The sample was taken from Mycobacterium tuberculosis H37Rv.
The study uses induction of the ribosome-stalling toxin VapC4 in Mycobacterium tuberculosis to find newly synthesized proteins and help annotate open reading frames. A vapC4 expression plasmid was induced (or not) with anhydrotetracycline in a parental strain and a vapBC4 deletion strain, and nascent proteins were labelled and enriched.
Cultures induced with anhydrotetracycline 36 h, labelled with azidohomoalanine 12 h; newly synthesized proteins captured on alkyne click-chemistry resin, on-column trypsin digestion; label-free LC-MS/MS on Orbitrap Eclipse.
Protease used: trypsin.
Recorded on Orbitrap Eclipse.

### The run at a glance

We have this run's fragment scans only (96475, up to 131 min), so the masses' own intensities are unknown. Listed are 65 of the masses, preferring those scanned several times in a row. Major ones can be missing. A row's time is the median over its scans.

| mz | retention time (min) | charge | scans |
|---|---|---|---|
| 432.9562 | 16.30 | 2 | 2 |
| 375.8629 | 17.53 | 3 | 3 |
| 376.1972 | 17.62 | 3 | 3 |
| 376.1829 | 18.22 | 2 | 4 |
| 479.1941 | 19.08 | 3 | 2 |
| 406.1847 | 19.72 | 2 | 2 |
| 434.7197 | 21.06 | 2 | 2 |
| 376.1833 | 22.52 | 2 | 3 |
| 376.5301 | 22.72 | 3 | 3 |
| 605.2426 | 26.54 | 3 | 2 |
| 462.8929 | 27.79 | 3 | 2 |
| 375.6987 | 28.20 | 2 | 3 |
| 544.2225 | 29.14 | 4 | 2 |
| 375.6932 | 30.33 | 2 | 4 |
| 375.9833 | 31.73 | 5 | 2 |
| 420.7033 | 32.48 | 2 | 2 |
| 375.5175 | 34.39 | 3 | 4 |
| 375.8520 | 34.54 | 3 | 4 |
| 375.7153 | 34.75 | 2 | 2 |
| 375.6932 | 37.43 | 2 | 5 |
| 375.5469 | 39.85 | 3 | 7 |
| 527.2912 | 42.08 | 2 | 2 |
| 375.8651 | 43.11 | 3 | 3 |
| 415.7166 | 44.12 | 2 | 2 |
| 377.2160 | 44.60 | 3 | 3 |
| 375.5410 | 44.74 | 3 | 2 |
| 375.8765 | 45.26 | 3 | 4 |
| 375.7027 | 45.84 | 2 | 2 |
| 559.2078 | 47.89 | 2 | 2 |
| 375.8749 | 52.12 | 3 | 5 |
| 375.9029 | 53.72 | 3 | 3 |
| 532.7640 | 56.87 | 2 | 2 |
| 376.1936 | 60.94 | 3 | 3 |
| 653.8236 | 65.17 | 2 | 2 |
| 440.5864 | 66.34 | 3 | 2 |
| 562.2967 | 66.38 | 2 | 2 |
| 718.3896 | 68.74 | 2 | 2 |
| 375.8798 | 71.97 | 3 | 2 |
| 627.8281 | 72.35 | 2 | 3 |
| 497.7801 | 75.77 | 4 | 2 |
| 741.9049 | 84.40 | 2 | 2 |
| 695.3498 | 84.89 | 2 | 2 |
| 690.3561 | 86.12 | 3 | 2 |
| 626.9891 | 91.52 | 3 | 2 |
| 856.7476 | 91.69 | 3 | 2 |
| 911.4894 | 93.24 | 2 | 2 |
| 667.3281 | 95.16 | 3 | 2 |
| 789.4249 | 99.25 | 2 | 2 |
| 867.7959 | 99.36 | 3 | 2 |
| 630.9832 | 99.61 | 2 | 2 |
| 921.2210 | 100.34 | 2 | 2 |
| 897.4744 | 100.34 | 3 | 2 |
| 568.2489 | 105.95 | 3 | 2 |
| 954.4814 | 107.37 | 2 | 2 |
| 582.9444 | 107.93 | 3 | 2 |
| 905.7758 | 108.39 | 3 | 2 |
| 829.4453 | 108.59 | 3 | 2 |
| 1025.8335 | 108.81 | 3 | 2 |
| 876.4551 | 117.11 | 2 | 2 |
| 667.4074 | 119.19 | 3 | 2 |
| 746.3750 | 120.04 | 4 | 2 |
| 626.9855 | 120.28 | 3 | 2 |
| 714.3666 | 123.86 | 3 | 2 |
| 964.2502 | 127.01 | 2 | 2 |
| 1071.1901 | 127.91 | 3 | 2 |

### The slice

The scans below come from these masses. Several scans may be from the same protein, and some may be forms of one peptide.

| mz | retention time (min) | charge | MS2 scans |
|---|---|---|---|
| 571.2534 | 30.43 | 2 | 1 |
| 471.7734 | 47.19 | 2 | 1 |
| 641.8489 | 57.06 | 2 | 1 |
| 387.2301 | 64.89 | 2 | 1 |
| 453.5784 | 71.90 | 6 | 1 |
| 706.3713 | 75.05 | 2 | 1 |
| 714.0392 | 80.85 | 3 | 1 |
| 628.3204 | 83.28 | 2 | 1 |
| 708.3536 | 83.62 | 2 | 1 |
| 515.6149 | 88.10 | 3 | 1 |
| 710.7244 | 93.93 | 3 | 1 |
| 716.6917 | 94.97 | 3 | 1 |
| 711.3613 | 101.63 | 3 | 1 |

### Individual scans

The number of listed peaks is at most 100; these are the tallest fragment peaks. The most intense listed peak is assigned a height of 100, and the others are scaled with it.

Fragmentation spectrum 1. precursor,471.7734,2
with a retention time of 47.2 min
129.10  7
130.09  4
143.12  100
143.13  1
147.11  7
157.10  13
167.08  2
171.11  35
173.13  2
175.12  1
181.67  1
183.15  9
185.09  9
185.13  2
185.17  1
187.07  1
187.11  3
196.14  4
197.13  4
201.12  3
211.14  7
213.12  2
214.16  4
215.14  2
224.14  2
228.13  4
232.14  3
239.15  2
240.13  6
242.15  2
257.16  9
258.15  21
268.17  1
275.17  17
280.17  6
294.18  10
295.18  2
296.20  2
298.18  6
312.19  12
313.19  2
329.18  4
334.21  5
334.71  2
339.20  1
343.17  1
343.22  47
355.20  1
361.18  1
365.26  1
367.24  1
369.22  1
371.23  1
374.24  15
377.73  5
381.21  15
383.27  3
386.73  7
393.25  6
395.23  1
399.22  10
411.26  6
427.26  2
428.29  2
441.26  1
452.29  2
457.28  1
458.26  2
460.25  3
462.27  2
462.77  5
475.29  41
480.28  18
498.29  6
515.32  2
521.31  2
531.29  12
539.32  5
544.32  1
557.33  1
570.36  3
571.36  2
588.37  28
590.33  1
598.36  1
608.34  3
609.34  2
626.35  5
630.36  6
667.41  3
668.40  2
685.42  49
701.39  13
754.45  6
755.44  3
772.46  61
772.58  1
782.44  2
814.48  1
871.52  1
Candidate sequences: {"QLAVAVEGR": "high"}
Source protein: Alanine--tRNA ligase (alaS, P9WFW7)
Fragment ions: y1 +R 175.12, y2 +G 232.14, y3 +E 361.18, y4 +V 460.25, y5 +A 531.29, y6 +V 630.36, y7 +A 701.39, y8 +L 814.48, b2 +QL 242.15, b3 +A 313.19, b2-H2O 224.14, b3-H2O 295.18, b4-NH3 395.23, a2 214.16, precursor-H2O 2+ 462.77
Probably mixed in: AVSPLTVQK (2+, m/z 471.78): y1 147.11, b2 171.11, b3 258.15, y2 275.17, b4 355.20, y3 374.24, y4 475.29, y5 588.37, y6 685.42, y7 772.46, y8 871.52

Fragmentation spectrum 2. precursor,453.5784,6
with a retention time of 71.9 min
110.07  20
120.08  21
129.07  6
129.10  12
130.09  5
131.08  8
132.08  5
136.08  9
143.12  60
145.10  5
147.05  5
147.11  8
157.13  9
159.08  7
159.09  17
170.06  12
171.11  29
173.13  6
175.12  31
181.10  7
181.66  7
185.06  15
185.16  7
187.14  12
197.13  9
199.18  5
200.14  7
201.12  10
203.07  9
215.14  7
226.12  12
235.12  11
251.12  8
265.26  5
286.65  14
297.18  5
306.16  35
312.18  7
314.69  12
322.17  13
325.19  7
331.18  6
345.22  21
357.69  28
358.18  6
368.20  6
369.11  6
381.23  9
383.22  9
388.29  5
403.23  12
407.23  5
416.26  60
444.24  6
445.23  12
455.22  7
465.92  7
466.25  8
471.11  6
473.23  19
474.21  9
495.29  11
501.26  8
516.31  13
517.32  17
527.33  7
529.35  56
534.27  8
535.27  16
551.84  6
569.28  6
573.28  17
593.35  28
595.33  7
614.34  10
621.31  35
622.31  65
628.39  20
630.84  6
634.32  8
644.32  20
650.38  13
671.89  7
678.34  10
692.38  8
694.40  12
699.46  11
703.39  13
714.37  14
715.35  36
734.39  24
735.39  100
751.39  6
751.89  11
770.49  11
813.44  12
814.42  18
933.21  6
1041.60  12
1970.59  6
Candidate sequences: {"IGALTAATSAGSTLGEHHPHLTPLAHR": "high"}
Source protein: N-acetyl-gamma-glutamyl-phosphate reductase (argC, P9WPZ9)
Fragment ions: y1 +R 175.12, y2 +H 312.18, y3 +A 383.22, y5 +PL 593.35, y5 2+ 297.18, y6 +T 694.40, y9 +PHL 1041.60, y13 2+ 751.39, y13 3+ 501.26, b2 +IG 171.11, b6 527.33, y12-NH3 2+ 714.37, a2 143.12, immonium H 110.07

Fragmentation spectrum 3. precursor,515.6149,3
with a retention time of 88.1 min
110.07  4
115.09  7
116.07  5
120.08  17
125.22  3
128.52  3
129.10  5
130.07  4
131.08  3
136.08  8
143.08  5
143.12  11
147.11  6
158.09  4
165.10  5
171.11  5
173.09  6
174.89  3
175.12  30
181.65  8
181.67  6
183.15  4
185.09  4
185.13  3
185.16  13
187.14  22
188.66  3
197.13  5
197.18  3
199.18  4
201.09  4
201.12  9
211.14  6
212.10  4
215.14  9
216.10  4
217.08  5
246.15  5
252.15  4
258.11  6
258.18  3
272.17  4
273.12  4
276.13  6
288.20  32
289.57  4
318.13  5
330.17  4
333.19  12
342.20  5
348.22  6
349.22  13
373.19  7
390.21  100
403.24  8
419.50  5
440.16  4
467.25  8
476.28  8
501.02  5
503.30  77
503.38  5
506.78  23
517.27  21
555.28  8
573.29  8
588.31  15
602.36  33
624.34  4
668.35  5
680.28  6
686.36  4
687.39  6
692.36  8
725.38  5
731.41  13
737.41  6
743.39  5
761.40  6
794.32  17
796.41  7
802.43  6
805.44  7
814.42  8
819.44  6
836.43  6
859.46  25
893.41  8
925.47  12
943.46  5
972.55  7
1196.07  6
Candidate sequences: {"AATTDLLGAEVIGSAR": "very high"}
Source protein: N-acetyl-gamma-glutamyl-phosphate reductase (argC, P9WPZ9)
Fragment ions: y1 +R 175.12, y2 +A 246.15, y3 +S 333.19, y4 +G 390.21, y5 +I 503.30, y5 2+ 252.15, y6 +V 602.36, y7 +E 731.41, y9 +GA 859.46, y10 +L 972.55, b2 +AA 143.08, b6 573.29, b7 +L 686.36, b8 +G 743.39, b9 +A 814.42, b10 +E 943.46, y1-NH3 158.09, y4-NH3 373.19, b6-H2O 555.28, b7-H2O 668.35, b8-H2O 725.38, b9-H2O 796.41, b10-H2O 925.47, a2 115.09, LG-CO internal 143.12, LG internal 171.11, AT internal 173.09, AE internal 201.09, GSA internal 216.10, TD internal 217.08, GAE internal 258.11, TTD internal 318.13, DLL internal 342.20

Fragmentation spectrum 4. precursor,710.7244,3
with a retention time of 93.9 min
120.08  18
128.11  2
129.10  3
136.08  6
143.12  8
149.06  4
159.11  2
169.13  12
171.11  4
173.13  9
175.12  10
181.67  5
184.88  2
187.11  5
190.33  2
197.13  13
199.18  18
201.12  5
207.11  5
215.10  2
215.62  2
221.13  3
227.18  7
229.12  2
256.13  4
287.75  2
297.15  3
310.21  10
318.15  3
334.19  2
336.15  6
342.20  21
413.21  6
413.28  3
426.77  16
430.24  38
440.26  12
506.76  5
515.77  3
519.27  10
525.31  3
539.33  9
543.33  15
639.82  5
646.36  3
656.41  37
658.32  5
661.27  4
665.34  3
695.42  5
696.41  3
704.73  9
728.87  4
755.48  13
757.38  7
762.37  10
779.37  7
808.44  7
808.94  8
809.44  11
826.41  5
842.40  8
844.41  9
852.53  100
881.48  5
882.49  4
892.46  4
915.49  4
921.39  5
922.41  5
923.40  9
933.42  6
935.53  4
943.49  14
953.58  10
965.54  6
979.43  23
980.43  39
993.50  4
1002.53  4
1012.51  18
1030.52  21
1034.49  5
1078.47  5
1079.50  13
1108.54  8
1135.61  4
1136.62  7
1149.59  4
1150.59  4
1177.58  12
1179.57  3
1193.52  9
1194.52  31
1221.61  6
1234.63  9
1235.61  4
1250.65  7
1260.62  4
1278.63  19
Candidate sequences: {"AVTDRDVSVSFTPVLIPASR": "very high"}
Source protein: N-acetyl-gamma-glutamyl-phosphate reductase (argC, P9WPZ9)
Fragment ions: y1 +R 175.12, y4 +PAS 430.24, y4 2+ 215.62, y5 +I 543.33, y6 +L 656.41, y7 +V 755.48, y8 +P 852.53, y8 2+ 426.77, y9 +T 953.58, b2 +AV 171.11, b6 658.32, b7 +V 757.38, b8 +S 844.41, b9 +V 943.49, b10 +S 1030.52, b10 2+ 515.77, b11 +F 1177.58, b12 +T 1278.63, b12 2+ 639.82, y4-NH3 413.21, y4-NH3 2+ 207.11, y5-H2O 525.31, b8-H2O 826.41, b10-H2O 1012.51, b10-H2O 2+ 506.76, b12-H2O 1260.62, a2 143.12, a9 915.49, a11 1149.59, a12 1250.65, precursor-H2O 3+ 704.73, VS-CO internal 159.11, PV-CO internal 169.13, VT-CO internal 173.13, VS internal 187.11, PV internal 197.13, VT internal 201.12, DV internal 215.10, PAS internal 256.13, PVL internal 310.21, SFT-H2O internal 318.15, SFT internal 336.15, immonium F 120.08, a11 iso1 1150.59
Probably mixed in: LLDVGC(cam)GWGGMVR (2+, m/z 710.35): b2 227.18, b3 342.20, y5 519.27, y7 762.37, y9 979.43, y11 1193.52

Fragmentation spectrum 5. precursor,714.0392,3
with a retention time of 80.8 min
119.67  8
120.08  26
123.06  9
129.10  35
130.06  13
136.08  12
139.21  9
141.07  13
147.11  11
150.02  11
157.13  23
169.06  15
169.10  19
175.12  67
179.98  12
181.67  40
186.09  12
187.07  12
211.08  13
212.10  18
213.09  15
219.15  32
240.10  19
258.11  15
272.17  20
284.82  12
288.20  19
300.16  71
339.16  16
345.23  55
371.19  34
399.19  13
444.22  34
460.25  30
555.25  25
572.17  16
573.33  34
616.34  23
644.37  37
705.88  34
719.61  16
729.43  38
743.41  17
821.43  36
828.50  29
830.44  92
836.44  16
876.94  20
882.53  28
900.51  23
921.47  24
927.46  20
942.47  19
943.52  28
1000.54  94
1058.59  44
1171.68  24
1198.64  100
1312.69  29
Candidate sequences: {"ADLAQGSGKNPTGIDAALDAVR": "very high"}
Source protein: Alanine--tRNA ligase (alaS, P9WFW7)
Fragment ions: y1 +R 175.12, y3 +AV 345.23, y4 +D 460.25, y5 +L 573.33, y6 +A 644.37, y8 +DA 830.44, y9 +I 943.52, y10 +G 1000.54, y12 +PT 1198.64, y13 +N 1312.69, y17 2+ 821.43, b2 +AD 187.07, b3 +L 300.16, b4 +A 371.19, b10 942.47, b2-H2O 169.06, QG internal 186.09, NP internal 212.10
Probably mixed in: QEITEVIALQER (2+, m/z 714.89): b2 258.11, y5 616.34, y6 729.43, y7 828.50, y9 1058.59, y10 1171.68

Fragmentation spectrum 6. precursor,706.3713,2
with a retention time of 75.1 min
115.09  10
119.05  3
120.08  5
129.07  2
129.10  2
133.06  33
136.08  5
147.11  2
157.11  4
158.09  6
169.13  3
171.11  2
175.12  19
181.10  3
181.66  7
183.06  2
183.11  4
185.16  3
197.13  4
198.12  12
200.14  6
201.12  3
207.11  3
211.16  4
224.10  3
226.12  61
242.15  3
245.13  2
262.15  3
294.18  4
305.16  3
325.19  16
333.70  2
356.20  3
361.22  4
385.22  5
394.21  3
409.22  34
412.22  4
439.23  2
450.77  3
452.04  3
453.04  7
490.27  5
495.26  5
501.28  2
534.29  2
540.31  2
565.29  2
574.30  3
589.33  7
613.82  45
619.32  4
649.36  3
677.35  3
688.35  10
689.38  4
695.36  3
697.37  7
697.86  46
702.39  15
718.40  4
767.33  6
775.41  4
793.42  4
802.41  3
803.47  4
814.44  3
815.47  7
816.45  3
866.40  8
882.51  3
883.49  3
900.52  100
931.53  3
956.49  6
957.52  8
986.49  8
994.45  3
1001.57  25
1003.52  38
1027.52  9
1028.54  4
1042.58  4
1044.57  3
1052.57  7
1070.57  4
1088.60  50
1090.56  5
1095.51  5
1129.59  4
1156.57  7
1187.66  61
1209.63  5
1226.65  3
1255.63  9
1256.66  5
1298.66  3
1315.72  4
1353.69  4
Candidate sequences: {"RVEAYVGLDSFR": "very high"}
Source protein: Alanine--tRNA ligase (alaS, P9WFW7)
Fragment ions: y1 +R 175.12, y3 +SF 409.22, y7 793.42, y8 +Y 956.49, y9 +A 1027.52, y10 +E 1156.57, y11 +V 1255.63, b3 +RVE 385.22, b5 +AY 619.32, b6 +V 718.40, b7 +G 775.41, b9 +LD 1003.52, b10 +S 1090.56, y1-H2O 157.11, y1-NH3 158.09, y2-NH3 305.16, b4-NH3 439.23, b9-NH3 986.49, precursor-H2O 2+ 697.37, precursor-NH3 2+ 697.86, immonium F 120.08, immonium Y 136.08

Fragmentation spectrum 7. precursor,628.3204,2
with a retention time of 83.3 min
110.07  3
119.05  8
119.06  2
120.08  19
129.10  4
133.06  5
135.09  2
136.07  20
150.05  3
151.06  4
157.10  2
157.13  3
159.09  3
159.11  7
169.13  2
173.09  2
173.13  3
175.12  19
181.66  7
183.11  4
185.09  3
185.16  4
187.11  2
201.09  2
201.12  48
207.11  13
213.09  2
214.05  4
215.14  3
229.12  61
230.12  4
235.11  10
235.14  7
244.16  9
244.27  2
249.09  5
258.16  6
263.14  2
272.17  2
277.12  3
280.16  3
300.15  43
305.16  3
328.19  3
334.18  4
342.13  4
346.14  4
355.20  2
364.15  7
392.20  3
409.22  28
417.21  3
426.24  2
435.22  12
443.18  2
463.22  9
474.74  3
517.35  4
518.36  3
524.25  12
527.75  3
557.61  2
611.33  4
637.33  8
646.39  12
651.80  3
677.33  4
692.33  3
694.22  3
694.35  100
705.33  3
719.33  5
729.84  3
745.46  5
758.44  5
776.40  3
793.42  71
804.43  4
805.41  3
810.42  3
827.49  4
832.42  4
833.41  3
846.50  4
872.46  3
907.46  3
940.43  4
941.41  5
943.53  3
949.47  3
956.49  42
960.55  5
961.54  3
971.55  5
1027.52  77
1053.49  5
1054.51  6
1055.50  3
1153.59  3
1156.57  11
Against scan 6, this peptide measures about 156.10 Da lighter. Recurring here: scan 6's y1, y3, y7, y8, y9 and y10. Moved by the same mass: that scan's b3 to 229.12 (b2 here), b5 to 463.22 (b4 here).
Candidate sequences: {"VEAYVGLDSFR": "very high"}
Source protein: Alanine--tRNA ligase (alaS, P9WFW7)
Fragment ions: y1 +R 175.12, y3 +SF 409.22, y4 +D 524.25, y5 +L 637.33, y6 +G 694.35, y7 +V 793.42, y8 +Y 956.49, y9 +A 1027.52, y10 +E 1156.57, b2 +VE 229.12, b3 +A 300.15, b4 +Y 463.22, y2-NH3 305.16, y3-NH3 392.20, y6-NH3 677.33, a2 201.12, a4 435.22, VG-CO internal 129.10, VG internal 157.10, EA internal 201.09, AY-CO internal 207.11, AY internal 235.11, YV-CO internal 235.14, YV internal 263.14, AYV internal 334.18, EAY-H2O internal 346.14, EAY internal 364.15, immonium F 120.08, immonium Y 136.07
Probably mixed in: TM(ox)IQARPEDAGDVFNTVETIKR (4+, m/z 627.57): b2 249.09, y4 517.35, y5 646.39, y6 745.46, y7 846.50, y8 960.55

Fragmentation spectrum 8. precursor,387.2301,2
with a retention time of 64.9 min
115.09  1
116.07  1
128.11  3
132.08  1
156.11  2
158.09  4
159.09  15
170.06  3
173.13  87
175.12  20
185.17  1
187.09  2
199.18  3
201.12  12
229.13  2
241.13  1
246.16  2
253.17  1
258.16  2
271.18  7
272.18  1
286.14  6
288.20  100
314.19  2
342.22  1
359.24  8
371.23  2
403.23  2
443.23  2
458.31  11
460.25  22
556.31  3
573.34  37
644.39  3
Candidate sequences: {"SLIGDIR": "very high"}
Source protein: Alanine--tRNA ligase (alaS, P9WFW7)
Fragment ions: y1 +R 175.12, y2 +I 288.20, y3 +D 403.23, y4 +G 460.25, y5 +I 573.34, b2 +SL 201.12, b4 +IG 371.23, y1-NH3 158.09, y2-NH3 271.18, y4-NH3 443.23, y5-NH3 556.31, a2 173.13, IGD internal 286.14

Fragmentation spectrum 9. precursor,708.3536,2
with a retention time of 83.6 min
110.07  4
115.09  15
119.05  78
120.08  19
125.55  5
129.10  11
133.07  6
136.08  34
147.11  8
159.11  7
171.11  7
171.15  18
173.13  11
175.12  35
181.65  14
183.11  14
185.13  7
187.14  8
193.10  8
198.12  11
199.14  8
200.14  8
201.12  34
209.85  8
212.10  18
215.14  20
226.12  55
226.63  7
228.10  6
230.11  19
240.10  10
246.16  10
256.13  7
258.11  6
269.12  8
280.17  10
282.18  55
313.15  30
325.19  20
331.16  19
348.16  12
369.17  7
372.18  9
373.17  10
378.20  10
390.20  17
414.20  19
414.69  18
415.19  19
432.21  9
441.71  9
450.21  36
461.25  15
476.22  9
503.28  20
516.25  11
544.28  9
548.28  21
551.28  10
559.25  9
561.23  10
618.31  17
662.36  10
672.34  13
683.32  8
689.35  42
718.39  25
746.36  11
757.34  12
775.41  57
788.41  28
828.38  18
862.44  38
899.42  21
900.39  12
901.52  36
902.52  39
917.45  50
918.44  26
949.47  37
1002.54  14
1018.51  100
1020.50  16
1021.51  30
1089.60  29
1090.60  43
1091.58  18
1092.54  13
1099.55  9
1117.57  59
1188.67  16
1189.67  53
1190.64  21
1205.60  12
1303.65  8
Candidate sequences: no peptide assigned
A peptide near this m/z would explain some peaks: LSVVTEVADIQDK (2+, m/z 708.88): y1 147.11, b2 201.12, y3 390.20, y4 503.28, y5 618.31, y6 689.35, y7 788.41, y9 1018.51, y10 1117.57

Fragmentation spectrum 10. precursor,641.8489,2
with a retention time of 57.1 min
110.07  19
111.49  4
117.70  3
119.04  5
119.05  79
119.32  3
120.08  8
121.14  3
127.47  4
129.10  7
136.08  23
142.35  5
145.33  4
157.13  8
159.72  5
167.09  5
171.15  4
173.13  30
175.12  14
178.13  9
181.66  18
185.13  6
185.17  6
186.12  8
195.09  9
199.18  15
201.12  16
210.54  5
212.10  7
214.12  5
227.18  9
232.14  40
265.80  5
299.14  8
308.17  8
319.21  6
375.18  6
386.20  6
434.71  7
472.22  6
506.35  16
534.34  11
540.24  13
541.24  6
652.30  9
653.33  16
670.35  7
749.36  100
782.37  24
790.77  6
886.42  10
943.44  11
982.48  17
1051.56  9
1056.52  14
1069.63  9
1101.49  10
Candidate sequences: {"LLLGHPAYADGR": "very high"}
Source protein: N-acetyl-gamma-glutamyl-phosphate reductase (argC, P9WPZ9)
Fragment ions: y1 +R 175.12, y2 +G 232.14, y6 652.30, y7 +P 749.36, y7 2+ 375.18, y8 +H 886.42, y9 +G 943.44, y9 2+ 472.22, y10 +L 1056.52, b2 +LL 227.18, b5 +LGH 534.34, b10 1051.56, y8-H2O 2+ 434.71, a2 199.18, a5 506.35, GH-CO internal 167.09, GH internal 195.09, LGH internal 308.17, immonium H 110.07, immonium Y 136.08

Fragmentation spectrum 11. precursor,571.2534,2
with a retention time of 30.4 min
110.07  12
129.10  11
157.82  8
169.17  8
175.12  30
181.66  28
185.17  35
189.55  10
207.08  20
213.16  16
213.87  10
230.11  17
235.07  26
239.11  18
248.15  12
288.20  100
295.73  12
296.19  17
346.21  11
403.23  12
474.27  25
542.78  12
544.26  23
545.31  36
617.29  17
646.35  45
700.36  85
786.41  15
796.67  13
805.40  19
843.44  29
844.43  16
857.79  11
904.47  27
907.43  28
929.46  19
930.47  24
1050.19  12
Candidate sequences: {"M(ox)SGGM(ox)TAADLR": "very high"}
Source protein: Alanine--tRNA ligase (alaS, P9WFW7)
Fragment ions: y1 +R 175.12, y2 +L 288.20, y3 +D 403.23, y4 +A 474.27, y5 +A 545.31, y6 +T 646.35, y9 +GGM(ox) 907.43, b2 +M(ox)S 235.07, y8-CH4SO 786.41, y9-CH4SO 843.44, y10-CH4SO 930.47, a2 207.08

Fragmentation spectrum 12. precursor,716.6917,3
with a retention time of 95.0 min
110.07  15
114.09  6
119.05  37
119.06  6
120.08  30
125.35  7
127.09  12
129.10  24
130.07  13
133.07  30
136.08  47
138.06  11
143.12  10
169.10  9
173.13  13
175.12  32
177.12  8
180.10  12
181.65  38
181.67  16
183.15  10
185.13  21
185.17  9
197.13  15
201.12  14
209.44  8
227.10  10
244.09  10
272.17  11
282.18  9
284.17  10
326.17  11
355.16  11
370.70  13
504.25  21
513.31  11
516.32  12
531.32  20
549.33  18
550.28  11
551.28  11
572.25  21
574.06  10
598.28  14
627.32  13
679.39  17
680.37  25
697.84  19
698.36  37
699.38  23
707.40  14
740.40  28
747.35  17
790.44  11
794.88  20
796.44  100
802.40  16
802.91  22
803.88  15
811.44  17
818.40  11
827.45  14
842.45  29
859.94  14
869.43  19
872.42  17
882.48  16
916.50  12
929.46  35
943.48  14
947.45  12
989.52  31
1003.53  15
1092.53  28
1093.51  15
Candidate sequences: {"AYHAEPFIYLM(ox)PEGQLPR": "very high"}
Source protein: N-acetyl-gamma-glutamyl-phosphate reductase (argC, P9WPZ9)
Fragment ions: y1 +R 175.12, y2 +P 272.17, y4 +QL 513.31, y6 +EG 699.38, y7 +P 796.44, y8 +M(ox) 943.48, y12 2+ 740.40, b5 572.25, b8 +PFI 929.46, b9 +Y 1092.53, b14 2+ 818.40, immonium H 110.07, immonium F 120.08, immonium Y 136.08

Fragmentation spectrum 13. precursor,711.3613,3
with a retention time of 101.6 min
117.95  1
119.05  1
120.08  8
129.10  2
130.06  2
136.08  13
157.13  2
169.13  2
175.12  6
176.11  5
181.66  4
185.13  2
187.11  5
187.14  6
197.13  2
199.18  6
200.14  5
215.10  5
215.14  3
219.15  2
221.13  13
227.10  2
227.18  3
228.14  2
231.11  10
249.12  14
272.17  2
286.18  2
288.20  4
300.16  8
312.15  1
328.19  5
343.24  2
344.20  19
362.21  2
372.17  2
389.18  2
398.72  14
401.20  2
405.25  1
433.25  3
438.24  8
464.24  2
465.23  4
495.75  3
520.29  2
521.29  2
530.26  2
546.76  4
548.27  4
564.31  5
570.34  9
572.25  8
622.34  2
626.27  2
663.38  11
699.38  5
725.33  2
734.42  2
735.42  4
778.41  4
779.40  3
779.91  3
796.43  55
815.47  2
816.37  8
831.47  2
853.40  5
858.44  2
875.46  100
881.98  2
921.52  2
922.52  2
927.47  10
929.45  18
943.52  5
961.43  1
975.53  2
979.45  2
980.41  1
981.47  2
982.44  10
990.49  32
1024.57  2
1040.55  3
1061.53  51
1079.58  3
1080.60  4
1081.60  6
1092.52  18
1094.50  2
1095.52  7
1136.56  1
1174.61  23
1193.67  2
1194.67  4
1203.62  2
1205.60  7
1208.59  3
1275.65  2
Against scan 12, the neutral mass is about 15.99 Da lighter. Recurring here: that scan's b5, b8, b9, y1, y2, y6 and y7. Shifted by that mass: scan 12's y8 to 927.47.
Candidate sequences: {"AYHAEPFIYLMPEGQLPR": "very high"}
Source protein: N-acetyl-gamma-glutamyl-phosphate reductase (argC, P9WPZ9)
Fragment ions: y1 +R 175.12, y2 +P 272.17, y5 +GQL 570.34, y6 +E 699.38, y7 +P 796.43, y7 2+ 398.72, y8 +M 927.47, y8 2+ 464.24, y9 +L 1040.55, y10 +Y 1203.62, b3 +AYH 372.17, b5 +AE 572.25, b7 +PF 816.37, b8 +I 929.45, b8 2+ 465.23, b9 +Y 1092.52, b9 2+ 546.76, b10 +L 1205.60, y7-NH3 779.40, immonium F 120.08, immonium Y 136.08

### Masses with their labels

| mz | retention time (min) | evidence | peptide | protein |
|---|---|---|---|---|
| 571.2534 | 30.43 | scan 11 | M(ox)SGGM(ox)TAADLR | alaS |
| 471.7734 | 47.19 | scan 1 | QLAVAVEGR | alaS |
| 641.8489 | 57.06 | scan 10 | LLLGHPAYADGR | argC |
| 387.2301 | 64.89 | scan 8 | SLIGDIR | alaS |
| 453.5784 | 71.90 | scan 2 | IGALTAATSAGSTLGEHHPHLTPLAHR | argC |
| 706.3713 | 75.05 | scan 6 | RVEAYVGLDSFR | alaS |
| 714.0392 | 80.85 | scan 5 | ADLAQGSGKNPTGIDAALDAVR | alaS |
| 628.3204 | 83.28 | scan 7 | VEAYVGLDSFR | alaS |
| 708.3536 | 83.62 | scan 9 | unknown | - |
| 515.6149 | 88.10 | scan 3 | AATTDLLGAEVIGSAR | argC |
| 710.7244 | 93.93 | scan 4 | AVTDRDVSVSFTPVLIPASR | argC |
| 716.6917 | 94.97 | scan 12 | AYHAEPFIYLM(ox)PEGQLPR | argC |
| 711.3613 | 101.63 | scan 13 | AYHAEPFIYLMPEGQLPR | argC |

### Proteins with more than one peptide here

- Scans 1, 5, 6, 7, 8 and 11: 6 peptides of Alanine--tRNA ligase (alaS, P9WFW7). These scans cover residues 715-726, 799-816, 860-868 and 873-894 of its 904 residues.
- Scans 2, 3, 4, 10, 12 and 13: 5 peptides of N-acetyl-gamma-glutamyl-phosphate reductase (argC, P9WPZ9). These scans cover residues 28-39, 42-68, 194-209, 229-248 and 272-289 of its 352 residues.